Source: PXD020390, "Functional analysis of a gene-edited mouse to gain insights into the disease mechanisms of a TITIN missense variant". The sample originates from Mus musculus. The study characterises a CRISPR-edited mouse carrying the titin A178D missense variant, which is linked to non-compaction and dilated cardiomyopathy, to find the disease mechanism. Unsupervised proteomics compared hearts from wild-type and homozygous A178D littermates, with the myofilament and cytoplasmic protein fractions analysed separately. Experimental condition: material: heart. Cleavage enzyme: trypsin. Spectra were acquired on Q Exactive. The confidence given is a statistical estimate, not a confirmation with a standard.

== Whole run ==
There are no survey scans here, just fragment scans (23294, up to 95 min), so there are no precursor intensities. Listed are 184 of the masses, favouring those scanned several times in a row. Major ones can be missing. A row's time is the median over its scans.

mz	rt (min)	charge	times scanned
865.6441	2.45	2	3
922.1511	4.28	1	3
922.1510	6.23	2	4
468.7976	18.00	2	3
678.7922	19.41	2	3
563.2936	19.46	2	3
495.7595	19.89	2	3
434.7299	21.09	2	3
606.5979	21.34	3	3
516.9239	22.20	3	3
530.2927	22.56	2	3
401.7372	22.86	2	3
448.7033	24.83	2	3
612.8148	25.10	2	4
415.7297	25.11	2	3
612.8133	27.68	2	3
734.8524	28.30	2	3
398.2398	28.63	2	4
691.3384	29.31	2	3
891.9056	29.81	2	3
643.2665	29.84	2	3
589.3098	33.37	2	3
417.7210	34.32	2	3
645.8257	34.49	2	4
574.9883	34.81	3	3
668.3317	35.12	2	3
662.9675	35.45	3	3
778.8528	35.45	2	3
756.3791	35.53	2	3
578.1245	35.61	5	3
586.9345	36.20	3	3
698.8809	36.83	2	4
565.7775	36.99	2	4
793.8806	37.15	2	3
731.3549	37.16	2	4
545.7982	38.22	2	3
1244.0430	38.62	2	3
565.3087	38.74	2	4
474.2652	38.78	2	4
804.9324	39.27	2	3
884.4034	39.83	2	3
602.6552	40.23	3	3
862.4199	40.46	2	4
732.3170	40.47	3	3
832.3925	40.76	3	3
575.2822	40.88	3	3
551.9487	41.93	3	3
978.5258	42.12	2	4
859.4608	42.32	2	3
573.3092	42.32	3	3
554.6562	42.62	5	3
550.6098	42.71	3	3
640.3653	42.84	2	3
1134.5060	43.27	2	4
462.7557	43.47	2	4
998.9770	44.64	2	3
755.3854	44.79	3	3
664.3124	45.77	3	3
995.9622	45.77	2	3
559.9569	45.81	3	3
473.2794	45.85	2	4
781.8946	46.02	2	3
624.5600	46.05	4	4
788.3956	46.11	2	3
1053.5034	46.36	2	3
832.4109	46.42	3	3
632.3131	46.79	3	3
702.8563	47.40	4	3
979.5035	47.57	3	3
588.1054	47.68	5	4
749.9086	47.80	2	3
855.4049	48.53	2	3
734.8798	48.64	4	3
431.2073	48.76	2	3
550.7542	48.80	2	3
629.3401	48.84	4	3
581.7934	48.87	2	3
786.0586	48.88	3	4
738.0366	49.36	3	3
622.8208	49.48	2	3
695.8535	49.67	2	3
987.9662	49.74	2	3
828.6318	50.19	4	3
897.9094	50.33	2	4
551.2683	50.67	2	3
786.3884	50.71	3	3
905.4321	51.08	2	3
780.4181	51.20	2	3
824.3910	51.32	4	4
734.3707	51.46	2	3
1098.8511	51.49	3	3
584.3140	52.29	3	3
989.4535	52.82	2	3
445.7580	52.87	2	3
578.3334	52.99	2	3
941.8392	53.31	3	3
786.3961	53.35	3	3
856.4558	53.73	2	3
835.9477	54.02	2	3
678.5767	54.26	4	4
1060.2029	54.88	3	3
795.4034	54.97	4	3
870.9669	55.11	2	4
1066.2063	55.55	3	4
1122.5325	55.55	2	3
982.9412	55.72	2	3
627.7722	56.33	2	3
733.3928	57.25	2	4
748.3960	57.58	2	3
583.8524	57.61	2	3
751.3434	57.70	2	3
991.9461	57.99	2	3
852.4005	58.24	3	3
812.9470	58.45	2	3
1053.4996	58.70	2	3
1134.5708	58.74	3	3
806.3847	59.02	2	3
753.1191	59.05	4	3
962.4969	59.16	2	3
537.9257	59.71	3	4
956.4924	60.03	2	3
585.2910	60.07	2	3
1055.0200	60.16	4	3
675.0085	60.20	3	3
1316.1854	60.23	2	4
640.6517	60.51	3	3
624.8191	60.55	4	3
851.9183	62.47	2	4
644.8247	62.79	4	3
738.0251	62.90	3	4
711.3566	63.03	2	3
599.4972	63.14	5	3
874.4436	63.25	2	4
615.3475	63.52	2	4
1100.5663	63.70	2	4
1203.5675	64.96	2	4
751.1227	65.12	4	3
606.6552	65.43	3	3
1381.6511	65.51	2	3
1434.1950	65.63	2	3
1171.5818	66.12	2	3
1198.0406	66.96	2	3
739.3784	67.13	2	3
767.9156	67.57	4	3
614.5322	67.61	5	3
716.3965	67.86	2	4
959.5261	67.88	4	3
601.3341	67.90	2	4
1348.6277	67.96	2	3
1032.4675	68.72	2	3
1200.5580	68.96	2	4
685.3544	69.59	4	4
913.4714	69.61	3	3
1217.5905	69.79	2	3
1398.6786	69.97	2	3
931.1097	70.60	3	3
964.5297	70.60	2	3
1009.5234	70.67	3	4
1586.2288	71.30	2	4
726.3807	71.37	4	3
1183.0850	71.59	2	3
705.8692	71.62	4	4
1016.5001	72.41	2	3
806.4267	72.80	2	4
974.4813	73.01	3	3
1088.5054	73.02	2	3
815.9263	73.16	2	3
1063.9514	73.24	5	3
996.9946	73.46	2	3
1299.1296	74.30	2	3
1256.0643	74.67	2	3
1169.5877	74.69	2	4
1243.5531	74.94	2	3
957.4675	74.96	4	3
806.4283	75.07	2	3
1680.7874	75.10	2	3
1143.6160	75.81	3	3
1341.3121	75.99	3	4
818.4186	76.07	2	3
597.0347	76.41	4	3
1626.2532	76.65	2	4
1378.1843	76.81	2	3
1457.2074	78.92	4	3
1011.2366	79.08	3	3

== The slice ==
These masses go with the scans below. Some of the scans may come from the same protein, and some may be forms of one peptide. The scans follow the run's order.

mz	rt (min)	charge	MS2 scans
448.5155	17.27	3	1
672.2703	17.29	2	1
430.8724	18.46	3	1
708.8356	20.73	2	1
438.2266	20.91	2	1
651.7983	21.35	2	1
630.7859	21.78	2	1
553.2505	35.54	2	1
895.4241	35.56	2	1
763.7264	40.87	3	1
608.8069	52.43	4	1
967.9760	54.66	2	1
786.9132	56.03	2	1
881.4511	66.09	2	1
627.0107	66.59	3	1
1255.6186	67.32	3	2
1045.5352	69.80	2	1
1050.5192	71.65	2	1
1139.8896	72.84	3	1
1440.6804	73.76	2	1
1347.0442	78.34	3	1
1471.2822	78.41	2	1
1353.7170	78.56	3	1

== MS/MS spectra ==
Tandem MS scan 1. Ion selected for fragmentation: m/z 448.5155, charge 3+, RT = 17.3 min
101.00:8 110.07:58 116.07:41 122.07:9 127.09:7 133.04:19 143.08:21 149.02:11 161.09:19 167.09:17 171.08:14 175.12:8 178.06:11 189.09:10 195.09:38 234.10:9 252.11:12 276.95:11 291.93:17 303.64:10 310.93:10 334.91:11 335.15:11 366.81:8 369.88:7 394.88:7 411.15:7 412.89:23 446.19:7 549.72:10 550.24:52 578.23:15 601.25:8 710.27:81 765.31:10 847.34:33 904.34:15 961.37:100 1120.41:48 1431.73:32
Peak identities: [(961.37, "y8"), (710.27, "y5"), (110.07, "imm(H)"), (550.24, "y4"), (195.09, "internal-GH"), (847.34, "y6"), (133.04, "imm(C(cam))"), (161.09, "a2"), (167.09, "internal-GH-CO"), (578.23, "y10++"), (904.34, "y7"), (171.08, "b2-H2O"), (252.11, "internal-GHG"), (335.15, "y2"), (549.72, "y9++"), (189.09, "b2"), (366.81, "y9+++"), (175.12, "y1")]
Sequence: STGHGGHC[+57.0215]TNC[+57.0215]R [confident, 99%]
Protein: Laminin subunit gamma-1 (Lamc1, P02468)

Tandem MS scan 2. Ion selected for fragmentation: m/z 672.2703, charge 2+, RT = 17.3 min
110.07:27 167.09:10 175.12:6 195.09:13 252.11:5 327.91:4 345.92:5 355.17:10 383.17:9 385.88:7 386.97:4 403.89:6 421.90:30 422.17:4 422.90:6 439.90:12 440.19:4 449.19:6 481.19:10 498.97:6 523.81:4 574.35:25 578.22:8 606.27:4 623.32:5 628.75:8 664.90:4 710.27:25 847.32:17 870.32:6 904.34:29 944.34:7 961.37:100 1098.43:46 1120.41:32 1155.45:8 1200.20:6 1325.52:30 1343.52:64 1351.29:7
Same neutral mass as scan 1, in a different charge state and at about the same time. Recurring here: scan 1's y1, y5, y6, y7, y8 and y10++.
Peak identities: [(961.37, "y8"), (1343.52, "prec"), (1098.43, "y9"), (904.34, "y7"), (110.07, "imm(H)"), (710.27, "y5"), (847.32, "y6"), (195.09, "internal-GH"), (355.17, "a4"), (167.09, "internal-GH-CO"), (481.19, "y8++"), (383.17, "b4"), (628.75, "y11++"), (1155.45, "y10"), (578.22, "y10++"), (944.34, "y8-NH3"), (175.12, "y1"), (449.19, "y3"), (252.11, "internal-GHG"), (440.19, "b5"), (422.17, "b5-H2O")]
Sequence: STGHGGHC[+57.0215]TNC[+57.0215]R [confident, 99%]
Protein: Laminin subunit gamma-1 (Lamc1, P02468)

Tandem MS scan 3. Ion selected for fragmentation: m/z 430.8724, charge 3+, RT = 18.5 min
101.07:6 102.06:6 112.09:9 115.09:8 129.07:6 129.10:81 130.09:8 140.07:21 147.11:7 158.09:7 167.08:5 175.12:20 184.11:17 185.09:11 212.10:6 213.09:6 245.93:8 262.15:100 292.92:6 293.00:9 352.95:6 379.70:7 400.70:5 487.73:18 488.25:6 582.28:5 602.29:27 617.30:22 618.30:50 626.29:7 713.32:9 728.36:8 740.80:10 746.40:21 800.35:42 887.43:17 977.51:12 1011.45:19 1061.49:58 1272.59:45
Peak identities: [(262.15, "y2"), (1061.49, "y9"), (602.29, "y5"), (175.12, "y1"), (1011.45, "b9-H2O"), (487.73, "y8++"), (887.43, "y7"), (112.09, "imm(R-NH3)"), (379.70, "y6++"), (158.09, "y1-NH3"), (212.10, "b2-H2O"), (102.06, "imm(E)"), (101.07, "a1"), (213.09, "b2-NH3")]
Sequence: QTSSERPQDSR [confident, 99%]
Protein: Palladin (Palld, Q9ET54)

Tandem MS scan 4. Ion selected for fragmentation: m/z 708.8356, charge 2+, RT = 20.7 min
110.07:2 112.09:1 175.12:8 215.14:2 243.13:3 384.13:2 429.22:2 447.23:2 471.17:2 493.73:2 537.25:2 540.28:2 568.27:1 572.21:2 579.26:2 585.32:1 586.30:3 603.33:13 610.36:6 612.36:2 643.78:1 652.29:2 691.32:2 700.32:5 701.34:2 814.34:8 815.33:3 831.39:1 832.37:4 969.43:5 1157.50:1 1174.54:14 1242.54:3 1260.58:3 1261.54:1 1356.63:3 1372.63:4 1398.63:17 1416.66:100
Peak identities: [(1416.66, "prec"), (1174.54, "y10"), (603.33, "y5"), (814.34, "b7"), (175.12, "y1"), (700.32, "prec-NH3++"), (969.43, "y8-NH3"), (832.37, "y7-NH3"), (1242.54, "b11"), (586.30, "y5-NH3"), (243.13, "b2"), (110.07, "imm(H)"), (493.73, "y8++"), (540.28, "a5"), (652.29, "y11++"), (579.26, "y10-NH3++"), (215.14, "a2"), (384.13, "internal-HMD"), (429.22, "internal-GTNR"), (537.25, "y9++"), (471.17, "internal-SHMD"), (643.78, "y11-NH3++"), (585.32, "y5-H2O"), (568.27, "b5"), (112.09, "imm(R-NH3)"), (831.39, "y7-H2O")]
Sequence: IETSHMDGTNRR [confident, 99%]
Protein: Nidogen-1 (Nid1, P10493)

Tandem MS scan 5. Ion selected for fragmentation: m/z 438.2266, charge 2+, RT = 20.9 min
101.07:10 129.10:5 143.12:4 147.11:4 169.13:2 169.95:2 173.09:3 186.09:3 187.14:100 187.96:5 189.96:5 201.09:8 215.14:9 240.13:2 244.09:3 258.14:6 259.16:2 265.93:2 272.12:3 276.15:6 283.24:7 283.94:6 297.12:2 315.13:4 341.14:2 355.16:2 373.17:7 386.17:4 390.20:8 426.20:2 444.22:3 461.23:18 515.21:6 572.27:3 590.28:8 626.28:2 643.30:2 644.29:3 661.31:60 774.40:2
Peak identities: [(187.14, "a2"), (661.31, "y6"), (461.23, "y4"), (215.14, "b2"), (201.09, "internal-AE"), (390.20, "y3"), (590.28, "y5"), (373.17, "y3-NH3"), (258.14, "y2-H2O"), (276.15, "y2"), (129.10, "y1-H2O"), (315.13, "internal-EAN"), (386.17, "internal-AEAN"), (147.11, "y1"), (173.09, "internal-AE-CO"), (644.29, "y6-NH3"), (244.09, "internal-NE"), (272.12, "internal-AEA"), (572.27, "y5-H2O"), (186.09, "internal-AN"), (774.40, "y7"), (297.12, "internal-EAN-H2O"), (643.30, "y6-H2O")]
Sequence: TIAEANEK [confident, 99%]
Protein: Laminin subunit gamma-1 (Lamc1, P02468)

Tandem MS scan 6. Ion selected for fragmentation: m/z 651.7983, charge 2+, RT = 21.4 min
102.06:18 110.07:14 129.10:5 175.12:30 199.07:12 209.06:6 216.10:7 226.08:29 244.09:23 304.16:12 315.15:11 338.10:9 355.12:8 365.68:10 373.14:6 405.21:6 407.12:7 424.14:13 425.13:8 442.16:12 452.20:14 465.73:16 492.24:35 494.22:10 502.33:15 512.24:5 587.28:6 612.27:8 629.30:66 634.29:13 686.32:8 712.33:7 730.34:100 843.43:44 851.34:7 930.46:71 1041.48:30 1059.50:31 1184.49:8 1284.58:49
Peak identities: [(730.34, "y6"), (930.46, "y8"), (629.30, "y5"), (843.43, "y7"), (492.24, "y4"), (1059.50, "y9"), (175.12, "y1"), (226.08, "b2-H2O"), (244.09, "b2"), (102.06, "a1"), (465.73, "y8++"), (110.07, "imm(H)"), (442.16, "b4-H2O"), (304.16, "y2"), (315.15, "y5++"), (365.68, "y6++"), (355.12, "b3-H2O"), (612.27, "y5-NH3"), (712.33, "y6-H2O"), (216.10, "a2"), (373.14, "b3"), (405.21, "y3"), (587.28, "y10++")]
Sequence: ENESLTHSTER [confident, 99%]
Protein: Palladin (Palld, Q9ET54)

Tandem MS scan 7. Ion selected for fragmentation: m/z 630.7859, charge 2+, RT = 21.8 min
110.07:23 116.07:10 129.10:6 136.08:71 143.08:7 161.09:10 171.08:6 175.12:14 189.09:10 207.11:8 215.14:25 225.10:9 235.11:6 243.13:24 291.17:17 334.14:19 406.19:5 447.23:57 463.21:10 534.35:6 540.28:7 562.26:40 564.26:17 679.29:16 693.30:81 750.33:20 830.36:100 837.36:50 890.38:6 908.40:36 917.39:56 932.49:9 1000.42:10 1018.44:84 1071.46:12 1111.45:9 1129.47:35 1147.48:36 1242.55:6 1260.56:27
Relative to scan 4, this peptide measures about 156.10 Da lighter. Shared peaks include scan 4's b2 and y1. Shifted by that mass: scan 4's y5 to 447.23 (y4 here), y10 to 1018.44 (y9 here).
Peak identities: [(830.36, "y7"), (1018.44, "y9"), (693.30, "y6"), (447.23, "y4"), (917.39, "y8"), (562.26, "y5"), (1147.48, "y10"), (1129.47, "y10-H2O"), (1260.56, "prec"), (215.14, "a2"), (243.13, "b2"), (110.07, "imm(H)"), (175.12, "y1"), (1000.42, "y9-H2O"), (161.09, "internal-TS-CO"), (189.09, "internal-TS"), (225.10, "internal-SH"), (171.08, "internal-TS-H2O")]
Sequence: IETSHMDGTNR [confident, 99%]
Protein: Nidogen-1 (Nid1, P10493)

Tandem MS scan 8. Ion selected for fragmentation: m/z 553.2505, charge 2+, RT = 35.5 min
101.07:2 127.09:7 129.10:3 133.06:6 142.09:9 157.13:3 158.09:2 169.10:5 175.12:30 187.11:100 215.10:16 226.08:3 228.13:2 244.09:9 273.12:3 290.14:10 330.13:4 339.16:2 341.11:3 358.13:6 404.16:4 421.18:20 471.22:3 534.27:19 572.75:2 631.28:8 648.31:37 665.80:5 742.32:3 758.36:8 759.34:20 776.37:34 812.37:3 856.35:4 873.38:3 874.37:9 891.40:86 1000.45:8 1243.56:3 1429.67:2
Peak identities: [(187.11, "a2"), (891.40, "y7"), (648.31, "y5"), (776.37, "y6"), (175.12, "y1"), (421.18, "y3"), (759.34, "y6-NH3"), (534.27, "y4"), (215.10, "b2"), (290.14, "y2"), (244.09, "internal-DQ"), (874.37, "y7-NH3"), (758.36, "y6-H2O"), (631.28, "y5-NH3"), (358.13, "internal-DQN"), (330.13, "b3"), (404.16, "y3-NH3"), (273.12, "y2-NH3"), (873.38, "y7-H2O"), (471.22, "internal-DQNL"), (228.13, "internal-NL"), (101.07, "imm(Q)"), (158.09, "y1-NH3")]
Sequence: DVDQNLMDR [confident, 99%]
Protein: Laminin subunit gamma-1 (Lamc1, P02468)

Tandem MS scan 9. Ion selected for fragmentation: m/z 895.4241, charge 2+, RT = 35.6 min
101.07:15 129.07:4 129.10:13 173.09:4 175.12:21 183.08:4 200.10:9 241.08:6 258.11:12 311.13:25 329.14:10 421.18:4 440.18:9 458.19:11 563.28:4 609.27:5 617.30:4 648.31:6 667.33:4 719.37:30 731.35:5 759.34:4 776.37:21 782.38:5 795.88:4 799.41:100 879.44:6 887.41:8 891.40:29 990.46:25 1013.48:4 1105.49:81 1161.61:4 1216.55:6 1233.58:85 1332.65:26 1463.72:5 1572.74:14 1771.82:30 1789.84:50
Compared with scan 8, the neutral mass is about 684.35 Da heavier. The peaks in common include scan 8's y1, y3, y5, y6 and y7.
Peak identities: [(1233.58, "y10"), (1105.49, "y9"), (1789.84, "prec"), (891.40, "y7"), (1332.65, "y11"), (990.46, "y8"), (311.13, "b3-H2O"), (776.37, "y6"), (175.12, "y1"), (101.07, "imm(Q)"), (1572.74, "y13-NH3"), (258.11, "internal-QE"), (458.19, "b4"), (329.14, "b3"), (200.10, "internal-AQ"), (440.18, "b4-H2O"), (648.31, "y5"), (1216.55, "y10-NH3"), (731.35, "y12++"), (759.34, "y6-NH3"), (421.18, "y3"), (617.30, "y10++"), (183.08, "b2-H2O"), (173.09, "a2"), (667.33, "b6-H2O")]
Sequence: EAQEVKDVDQNLMDR [confident, 99%]
Protein: Laminin subunit gamma-1 (Lamc1, P02468)

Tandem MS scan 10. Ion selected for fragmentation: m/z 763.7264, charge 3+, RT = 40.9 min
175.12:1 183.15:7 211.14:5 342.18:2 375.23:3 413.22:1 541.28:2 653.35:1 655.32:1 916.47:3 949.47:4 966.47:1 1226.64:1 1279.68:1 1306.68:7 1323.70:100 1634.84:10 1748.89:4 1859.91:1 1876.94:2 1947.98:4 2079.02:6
Peak identities: none made
Sequence: not identified

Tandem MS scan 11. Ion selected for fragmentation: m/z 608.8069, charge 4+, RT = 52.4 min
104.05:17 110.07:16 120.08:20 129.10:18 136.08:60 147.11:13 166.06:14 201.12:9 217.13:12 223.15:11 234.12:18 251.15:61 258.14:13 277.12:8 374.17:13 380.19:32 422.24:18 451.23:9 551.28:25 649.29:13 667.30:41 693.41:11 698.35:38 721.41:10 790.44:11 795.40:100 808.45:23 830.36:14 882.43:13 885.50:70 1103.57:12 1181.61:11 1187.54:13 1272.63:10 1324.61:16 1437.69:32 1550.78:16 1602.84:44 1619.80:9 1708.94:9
Peak identities: [(795.40, "y6"), (251.15, "b2"), (136.08, "imm(Y)"), (1602.84, "y13"), (667.30, "b6"), (698.35, "y5"), (1437.69, "b12"), (380.19, "b3"), (551.28, "y4"), (120.08, "imm(F)"), (422.24, "y3"), (129.10, "y1-H2O"), (1550.78, "b13"), (110.07, "imm(H)"), (830.36, "b7"), (374.17, "internal-PFE"), (258.14, "y2-NH3"), (882.43, "y7"), (147.11, "y1"), (649.29, "b6-H2O"), (223.15, "a2"), (721.41, "internal-PWRPAL"), (1619.80, "b14-H2O"), (451.23, "b4"), (201.12, "internal-LS"), (277.12, "internal-FE")]
Sequence: LHEATDYPWRPALSPFEFQK [confident, 99%]
Protein: Laminin subunit gamma-1 (Lamc1, P02468)

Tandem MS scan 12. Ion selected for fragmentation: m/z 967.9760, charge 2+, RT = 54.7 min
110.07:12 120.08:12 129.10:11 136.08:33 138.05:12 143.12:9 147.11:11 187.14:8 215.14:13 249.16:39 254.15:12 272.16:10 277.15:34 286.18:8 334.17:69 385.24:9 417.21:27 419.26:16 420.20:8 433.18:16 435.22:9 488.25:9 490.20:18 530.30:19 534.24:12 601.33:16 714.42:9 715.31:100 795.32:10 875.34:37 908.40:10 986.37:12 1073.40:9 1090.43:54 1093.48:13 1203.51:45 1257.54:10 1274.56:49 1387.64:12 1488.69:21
Peak identities: [(715.31, "y6"), (334.17, "b3"), (1090.43, "y9"), (1274.56, "y11"), (1203.51, "y10"), (249.16, "a2"), (875.34, "y7"), (277.15, "b2"), (136.08, "imm(Y)"), (1488.69, "y13"), (530.30, "b5-H2O"), (490.20, "y4"), (433.18, "y3"), (215.14, "internal-IT"), (986.37, "y8-NH3"), (1387.64, "y12"), (110.07, "imm(H)"), (534.24, "internal-PQGHN"), (254.15, "internal-GIT-H2O"), (272.16, "internal-GIT"), (1257.54, "y11-NH3"), (435.22, "internal-YGIT"), (1073.40, "y9-NH3"), (385.24, "internal-GITI"), (714.42, "b7-H2O"), (286.18, "internal-TIA"), (187.14, "internal-IT-CO"), (420.20, "internal-PQGH")]
Sequence: LYGITIALSQC[+57.0215]PQGHNY [confident, 99%]
Protein: Nidogen-1 (Nid1, P10493)

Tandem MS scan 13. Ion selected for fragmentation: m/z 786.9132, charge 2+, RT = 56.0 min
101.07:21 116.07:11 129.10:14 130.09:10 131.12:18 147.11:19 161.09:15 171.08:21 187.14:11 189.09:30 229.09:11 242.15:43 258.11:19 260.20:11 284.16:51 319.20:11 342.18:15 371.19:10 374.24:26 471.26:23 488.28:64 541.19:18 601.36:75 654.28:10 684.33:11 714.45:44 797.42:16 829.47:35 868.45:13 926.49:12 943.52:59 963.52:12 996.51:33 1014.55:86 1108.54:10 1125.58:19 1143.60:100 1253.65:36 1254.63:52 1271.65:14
Peak identities: [(1143.60, "y10"), (1014.55, "y9"), (601.36, "y5"), (488.28, "y4"), (943.52, "y8"), (1254.63, "y11-NH3"), (284.16, "b3-H2O"), (714.45, "y6"), (242.15, "internal-LQ"), (1253.65, "y11-H2O"), (829.47, "y7"), (189.09, "b2"), (374.24, "y3"), (471.26, "y4-NH3"), (101.07, "imm(Q)"), (171.08, "b2-H2O"), (258.11, "internal-QE"), (147.11, "y1"), (1125.58, "y10-H2O"), (161.09, "a2"), (342.18, "internal-LNN"), (1271.65, "y11"), (129.10, "y1-H2O"), (926.49, "y8-NH3"), (260.20, "y2"), (229.09, "internal-NN"), (371.19, "internal-LQE"), (130.09, "y1-NH3")]
Sequence: STLQEANDILNNLK [confident, 99%]
Protein: Laminin subunit gamma-1 (Lamc1, P02468)
Another precursor seems to contribute: DIRPSDIAQITSTPTSSMLTVK, charge 3, m/z 787.75; its peaks: b6 684.33, b7 797.42, b8 868.45, y9 963.52, b9 996.51

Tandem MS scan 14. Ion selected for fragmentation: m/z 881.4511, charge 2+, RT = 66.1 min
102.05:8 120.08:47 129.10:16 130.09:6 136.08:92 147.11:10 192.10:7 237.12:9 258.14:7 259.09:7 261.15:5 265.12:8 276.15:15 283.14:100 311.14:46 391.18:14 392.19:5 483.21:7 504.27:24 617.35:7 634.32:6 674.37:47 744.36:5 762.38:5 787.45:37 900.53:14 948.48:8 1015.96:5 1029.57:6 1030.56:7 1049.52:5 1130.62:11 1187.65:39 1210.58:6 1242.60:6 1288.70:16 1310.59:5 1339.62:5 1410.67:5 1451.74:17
Peak identities: [(283.14, "a2"), (136.08, "imm(Y)"), (120.08, "imm(F)"), (674.37, "y6"), (311.14, "b2"), (1187.65, "y11"), (787.45, "y7"), (504.27, "y4"), (1451.74, "y13"), (1288.70, "y12"), (129.10, "y1-H2O"), (276.15, "y2"), (391.18, "y3"), (900.53, "y8"), (1130.62, "y10"), (147.11, "y1"), (237.12, "internal-YT-CO"), (102.05, "imm(E)"), (265.12, "internal-YT"), (258.14, "y2-H2O"), (617.35, "y5"), (1029.57, "y9"), (130.09, "y1-NH3")]
Sequence: YFYTGTEILGLIDEK [confident, 99%]
Protein: Spectrin beta chain, erythrocytic (Sptb, P15508)

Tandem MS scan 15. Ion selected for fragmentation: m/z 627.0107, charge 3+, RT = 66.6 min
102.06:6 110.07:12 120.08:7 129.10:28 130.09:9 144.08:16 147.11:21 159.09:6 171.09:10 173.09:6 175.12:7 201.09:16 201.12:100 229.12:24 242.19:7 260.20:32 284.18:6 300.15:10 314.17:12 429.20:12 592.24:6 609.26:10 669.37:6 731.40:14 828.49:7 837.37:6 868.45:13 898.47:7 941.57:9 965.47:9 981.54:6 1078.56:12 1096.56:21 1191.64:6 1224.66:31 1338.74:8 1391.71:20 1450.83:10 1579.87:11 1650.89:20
Peak identities: [(201.12, "a2"), (260.20, "y2"), (1224.66, "y10"), (129.10, "y1-H2O"), (229.12, "b2"), (1096.56, "y9"), (147.11, "y1"), (1650.89, "y14"), (201.09, "internal-AE"), (731.40, "y6"), (868.45, "y7"), (429.20, "b4"), (314.17, "internal-IAE"), (110.07, "imm(H)"), (1078.56, "y9-H2O"), (1579.87, "y13"), (1450.83, "y12"), (300.15, "b3"), (130.09, "y1-NH3"), (242.19, "y2-H2O"), (173.09, "internal-AE-CO"), (102.06, "imm(E)"), (981.54, "y8"), (669.37, "y11++")]
Sequence: DIAEIIKDIHNLEDIK [confident, 99%]
Protein: Laminin subunit gamma-1 (Lamc1, P02468)

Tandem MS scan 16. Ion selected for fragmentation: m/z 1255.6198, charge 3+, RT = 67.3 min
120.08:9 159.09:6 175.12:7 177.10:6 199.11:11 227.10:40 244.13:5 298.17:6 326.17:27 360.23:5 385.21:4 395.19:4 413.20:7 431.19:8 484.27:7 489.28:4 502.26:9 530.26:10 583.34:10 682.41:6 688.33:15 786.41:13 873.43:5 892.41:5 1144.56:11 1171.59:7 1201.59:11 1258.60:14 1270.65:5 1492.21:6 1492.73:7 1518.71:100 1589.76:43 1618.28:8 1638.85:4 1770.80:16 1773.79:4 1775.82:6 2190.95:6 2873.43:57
Peak identities: [(1518.71, "y15"), (2873.43, "y28"), (1589.76, "y16"), (227.10, "internal-PE"), (326.17, "internal-PEV"), (688.33, "internal-PEVSFQ"), (1258.60, "y13"), (786.41, "y7"), (1201.59, "y12"), (199.11, "internal-PT"), (1144.56, "y11"), (530.26, "b5"), (583.34, "internal-PTSVVV"), (120.08, "imm(F)"), (502.26, "a5"), (1618.28, "y31++"), (431.19, "b4"), (413.20, "internal-PEVS"), (484.27, "internal-PTSVV"), (175.12, "y1"), (1492.73, "y29-NH3++"), (1492.21, "y29-H2O++"), (177.10, "a2"), (1775.82, "y18"), (159.09, "imm(W)"), (873.43, "y8"), (892.41, "b8"), (360.23, "y3"), (385.21, "internal-PTSV"), (489.28, "y4")]
Sequence: GFPEVSFQPTSVVVVTWESVAPYGGPSSSPAEEGKR [probable, 90%]
Protein: Nidogen-1 (Nid1, P10493)

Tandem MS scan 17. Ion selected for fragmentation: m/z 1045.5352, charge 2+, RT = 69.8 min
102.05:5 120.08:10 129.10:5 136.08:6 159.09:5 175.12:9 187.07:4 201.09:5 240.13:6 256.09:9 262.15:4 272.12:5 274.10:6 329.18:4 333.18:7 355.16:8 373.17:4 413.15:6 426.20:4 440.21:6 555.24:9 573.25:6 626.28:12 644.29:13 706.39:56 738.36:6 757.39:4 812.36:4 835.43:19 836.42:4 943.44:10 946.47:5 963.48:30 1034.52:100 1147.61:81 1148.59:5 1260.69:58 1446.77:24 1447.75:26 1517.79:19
Peak identities: [(1034.52, "y9"), (1147.61, "y10"), (1260.69, "y11"), (706.39, "y6"), (963.48, "y8"), (1446.77, "y12"), (1517.79, "y13"), (835.43, "y7"), (644.29, "b7"), (626.28, "b7-H2O"), (943.44, "b9"), (555.24, "b6-H2O"), (256.09, "b3-H2O"), (175.12, "y1"), (355.16, "b4-H2O"), (333.18, "y3"), (136.08, "imm(Y)"), (573.25, "b6"), (274.10, "b3"), (201.09, "internal-AE"), (272.12, "internal-AEA"), (946.47, "y8-NH3"), (102.05, "imm(E)"), (159.09, "imm(W)"), (187.07, "b2"), (373.17, "b4"), (426.20, "b5-H2O"), (812.36, "b8-H2O"), (262.15, "y2")]
Sequence: DASVAEAWLIAQEPYLASR [confident, 99%]
Protein: Spectrin beta chain, erythrocytic (Sptb, P15508)

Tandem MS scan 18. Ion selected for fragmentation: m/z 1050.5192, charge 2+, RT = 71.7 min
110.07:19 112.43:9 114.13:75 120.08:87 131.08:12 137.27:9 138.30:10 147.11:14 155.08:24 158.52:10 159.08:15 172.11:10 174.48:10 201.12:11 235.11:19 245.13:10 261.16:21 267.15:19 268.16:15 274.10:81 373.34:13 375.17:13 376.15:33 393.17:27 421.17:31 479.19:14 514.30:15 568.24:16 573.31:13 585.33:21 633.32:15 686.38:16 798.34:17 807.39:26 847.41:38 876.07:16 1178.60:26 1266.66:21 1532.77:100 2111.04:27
Peak identities: [(1532.77, "y14"), (120.08, "imm(F)"), (274.10, "b3"), (847.41, "y7"), (421.17, "b4"), (393.17, "a4"), (1178.60, "y10"), (155.08, "internal-PG"), (261.16, "y2"), (568.24, "b5"), (268.16, "internal-PGL"), (159.08, "b2"), (633.32, "y11++"), (147.11, "y1"), (131.08, "a2"), (201.12, "internal-LS")]
Sequence: SADFFPGLSAFLSQEEINK [confident, 99%]
Protein: Palladin (Palld, Q9ET54)

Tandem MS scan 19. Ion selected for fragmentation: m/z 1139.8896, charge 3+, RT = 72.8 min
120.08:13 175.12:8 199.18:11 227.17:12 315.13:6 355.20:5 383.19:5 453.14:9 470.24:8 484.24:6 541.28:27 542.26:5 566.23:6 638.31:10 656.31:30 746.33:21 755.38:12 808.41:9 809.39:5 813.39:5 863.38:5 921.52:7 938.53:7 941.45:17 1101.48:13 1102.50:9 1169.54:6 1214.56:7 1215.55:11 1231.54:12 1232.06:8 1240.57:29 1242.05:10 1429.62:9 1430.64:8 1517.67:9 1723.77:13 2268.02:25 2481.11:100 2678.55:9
Peak identities: [(656.31, "y6"), (1240.57, "y22++"), (541.28, "y5"), (941.45, "y8"), (1101.48, "y9"), (120.08, "imm(F)"), (755.38, "y7"), (1231.54, "y22-H2O++"), (227.17, "b2"), (199.18, "a2"), (1215.55, "y10 isotope"), (638.31, "b6-NH3"), (808.41, "b8-NH3"), (1517.67, "y13"), (1232.06, "y22-NH3++"), (470.24, "y4"), (1430.64, "y12"), (175.12, "y1"), (1214.56, "y10"), (938.53, "b9"), (315.13, "internal-AQD")]
Sequence: ILAQDNLGLPNGLTFDAFSSQ[+0.9840]LC[+57.0215]WVDAGTHR [likely, 75%]; or ILAQDNLGLPN[+0.9840]GLTFDAFSSQLC[+57.0215]WVDAGTHR [unlikely, 5%]
Protein: Nidogen-1 (Nid1, P10493)

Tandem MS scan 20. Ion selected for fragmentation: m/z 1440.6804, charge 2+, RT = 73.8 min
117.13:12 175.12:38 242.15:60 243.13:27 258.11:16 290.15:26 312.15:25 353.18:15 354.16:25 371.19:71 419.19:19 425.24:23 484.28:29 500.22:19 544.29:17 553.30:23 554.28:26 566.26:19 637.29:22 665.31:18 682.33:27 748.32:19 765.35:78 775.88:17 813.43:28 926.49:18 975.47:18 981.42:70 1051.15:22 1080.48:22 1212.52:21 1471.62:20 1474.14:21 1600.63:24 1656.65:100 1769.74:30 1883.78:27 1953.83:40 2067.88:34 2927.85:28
Peak identities: [(1656.65, "y15"), (765.35, "y6"), (371.19, "b3"), (981.42, "y8"), (242.15, "b2"), (175.12, "y1"), (2067.88, "y19"), (1769.74, "y16"), (484.28, "b4"), (813.43, "b7"), (243.13, "internal-EL"), (1883.78, "y17"), (682.33, "b6-H2O"), (290.15, "y2"), (354.16, "b3-NH3"), (1080.48, "y9"), (637.29, "y5"), (566.26, "y4"), (748.32, "y6-NH3"), (419.19, "y3"), (258.11, "internal-QE"), (353.18, "b3-H2O")]
Sequence: LQELESLIANLGTGDDMVTDQAFEDR [confident, 99%]
Protein: Laminin subunit gamma-1 (Lamc1, P02468)

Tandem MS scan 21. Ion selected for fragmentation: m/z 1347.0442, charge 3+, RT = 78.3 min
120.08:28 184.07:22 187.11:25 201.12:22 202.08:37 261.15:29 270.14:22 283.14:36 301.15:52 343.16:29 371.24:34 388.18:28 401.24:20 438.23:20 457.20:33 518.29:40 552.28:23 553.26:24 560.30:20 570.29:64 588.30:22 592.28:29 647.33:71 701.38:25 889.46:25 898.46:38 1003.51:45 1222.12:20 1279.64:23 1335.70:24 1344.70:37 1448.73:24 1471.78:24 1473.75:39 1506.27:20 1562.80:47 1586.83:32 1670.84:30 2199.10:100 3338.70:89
Peak identities: [(3338.70, "y30"), (647.33, "y6"), (570.29, "b6-H2O"), (301.15, "b3"), (1003.51, "y9"), (518.29, "y5"), (898.46, "b9-H2O"), (202.08, "b2"), (283.14, "b3-H2O"), (457.20, "b5-H2O"), (1586.83, "y14"), (343.16, "internal-DLN"), (261.15, "y2"), (388.18, "b4"), (889.46, "y8"), (187.11, "internal-SV"), (701.38, "b7"), (201.12, "internal-SL"), (184.07, "b2-H2O"), (588.30, "b6"), (560.30, "a6")]
Sequence: NSVSSLLSQLNNLLDQLGQLDTVDLNKLNEIEGSLNK [probable, 90%]
Protein: Laminin subunit gamma-1 (Lamc1, P02468)

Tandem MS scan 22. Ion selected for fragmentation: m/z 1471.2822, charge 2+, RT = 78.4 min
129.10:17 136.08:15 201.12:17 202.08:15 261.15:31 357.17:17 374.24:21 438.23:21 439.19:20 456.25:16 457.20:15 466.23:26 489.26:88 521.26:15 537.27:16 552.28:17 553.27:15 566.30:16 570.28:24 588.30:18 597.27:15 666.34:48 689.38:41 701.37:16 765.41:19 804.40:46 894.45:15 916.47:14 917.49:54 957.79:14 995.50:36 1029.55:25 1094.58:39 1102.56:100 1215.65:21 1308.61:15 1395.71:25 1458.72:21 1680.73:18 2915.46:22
Against scan 21, the neutral mass is about 1097.56 Da lighter. Shared peaks include that scan's b2, b6, b7 and y2. Moved by the same mass: that scan's y14 to 489.26 (y4 here).
Peak identities: [(1102.56, "y10"), (489.26, "y4"), (917.49, "y8"), (804.40, "y7"), (689.38, "y6"), (261.15, "y2"), (1029.55, "b10"), (570.28, "b6-H2O"), (374.24, "y3"), (1215.65, "y11"), (588.30, "b6"), (129.10, "y1-H2O"), (201.12, "internal-SL"), (357.17, "internal-LDQ"), (456.25, "internal-NLLD"), (701.37, "b7"), (457.20, "b5-H2O"), (202.08, "b2"), (916.47, "b9")]
Sequence: NSVSSLLSQLNNLLDQLGQLDTVDLNK [confident, 99%]
Protein: Laminin subunit gamma-1 (Lamc1, P02468)

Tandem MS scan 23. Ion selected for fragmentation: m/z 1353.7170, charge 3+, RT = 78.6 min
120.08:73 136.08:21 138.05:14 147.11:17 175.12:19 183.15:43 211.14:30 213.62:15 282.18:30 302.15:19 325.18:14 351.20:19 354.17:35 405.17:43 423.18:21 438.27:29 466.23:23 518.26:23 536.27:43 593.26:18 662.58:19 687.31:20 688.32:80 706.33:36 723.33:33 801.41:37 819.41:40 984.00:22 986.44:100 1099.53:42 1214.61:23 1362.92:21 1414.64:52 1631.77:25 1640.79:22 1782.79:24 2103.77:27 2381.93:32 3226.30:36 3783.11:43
Peak identities: [(120.08, "imm(F)"), (1414.64, "y12"), (536.27, "b5"), (405.17, "b4-H2O"), (819.41, "b8-H2O"), (706.33, "b7-H2O"), (723.33, "y6"), (282.18, "internal-PLA"), (466.23, "y4"), (518.26, "b5-H2O"), (1640.79, "y14"), (423.18, "b4"), (136.08, "imm(Y)"), (351.20, "y3"), (147.11, "y1")]
Sequence: SYTAISTIPETVGYSLLPLAP[+15.9949]IGGIIGWMFAVEQDGFK picked at isotope +1 [unlikely, 20%]; or SYTAISTIPETVGYSLLP[+15.9949]LAPIGGIIGWMFAVEQDGFK picked at isotope +1 [unlikely, 20%]; or SYTAISTIP[+15.9949]ETVGYSLLPLAPIGGIIGWMFAVEQDGFK picked at isotope +1 [unlikely, 20%]
Protein: Nidogen-1 (Nid1, P10493), if the peptide is right

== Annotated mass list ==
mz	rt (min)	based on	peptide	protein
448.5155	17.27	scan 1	STGHGGHC[+57.0215]TNC[+57.0215]R	Lamc1
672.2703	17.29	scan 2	STGHGGHC[+57.0215]TNC[+57.0215]R	Lamc1
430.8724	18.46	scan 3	QTSSERPQDSR	Palld
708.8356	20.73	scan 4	IETSHMDGTNRR	Nid1
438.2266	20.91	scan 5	TIAEANEK	Lamc1
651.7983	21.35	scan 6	ENESLTHSTER	Palld
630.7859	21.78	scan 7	IETSHMDGTNR	Nid1
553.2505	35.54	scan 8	DVDQNLMDR	Lamc1
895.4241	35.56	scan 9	EAQEVKDVDQNLMDR	Lamc1
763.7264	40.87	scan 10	unassigned	-
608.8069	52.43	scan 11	LHEATDYPWRPALSPFEFQK	Lamc1
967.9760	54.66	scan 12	LYGITIALSQC[+57.0215]PQGHNY	Nid1
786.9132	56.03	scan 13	STLQEANDILNNLK	Lamc1
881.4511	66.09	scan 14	YFYTGTEILGLIDEK	Sptb
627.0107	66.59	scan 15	DIAEIIKDIHNLEDIK	Lamc1
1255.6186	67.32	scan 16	GFPEVSFQPTSVVVVTWESVAPYGGPSSSPAEEGKR	Nid1
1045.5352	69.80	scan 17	DASVAEAWLIAQEPYLASR	Sptb
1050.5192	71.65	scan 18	SADFFPGLSAFLSQEEINK	Palld
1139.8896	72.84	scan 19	ILAQDNLGLPNGLTFDAFSSQ[+0.9840]LC[+57.0215]WVDAGTHR (site uncertain)	Nid1
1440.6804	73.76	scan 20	LQELESLIANLGTGDDMVTDQAFEDR	Lamc1
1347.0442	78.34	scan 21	NSVSSLLSQLNNLLDQLGQLDTVDLNKLNEIEGSLNK	Lamc1
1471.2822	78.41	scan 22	NSVSSLLSQLNNLLDQLGQLDTVDLNK	Lamc1
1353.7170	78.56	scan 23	SYTAISTIPETVGYSLLPLAP[+15.9949]IGGIIGWMFAVEQDGFK picked at isotope +1 (only a guess)	Nid1, if the peptide is right

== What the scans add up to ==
- Scans 1, 2, 5, 8, 9, 11, 13, 15, 20, 21 and 22: 10 peptides of Laminin subunit gamma-1 (Lamc1, P02468). These scans cover residues 358-369, 625-644, 1047-1072, 1086-1100, 1356-1369, 1395-1402, 1506-1542 and 1576-1591 of its 1607 residues.
- Scans 3, 6 and 18: 3 peptides of Palladin (Palld, Q9ET54). These scans cover residues 23-41, 89-99 and 1295-1305 of its 1408 residues.
- Scans 4, 7, 12, 16 and 19: 5 peptides of Nidogen-1 (Nid1, P10493). These scans cover residues 141-176, 1088-1130 and 1193-1209 of its 1245 residues. Scan 23 may belong here too.
- Scans 14 and 17: 2 peptides of Spectrin beta chain, erythrocytic (Sptb, P15508). These scans cover residues 1793-1807 and 2008-2026 of its 2128 residues.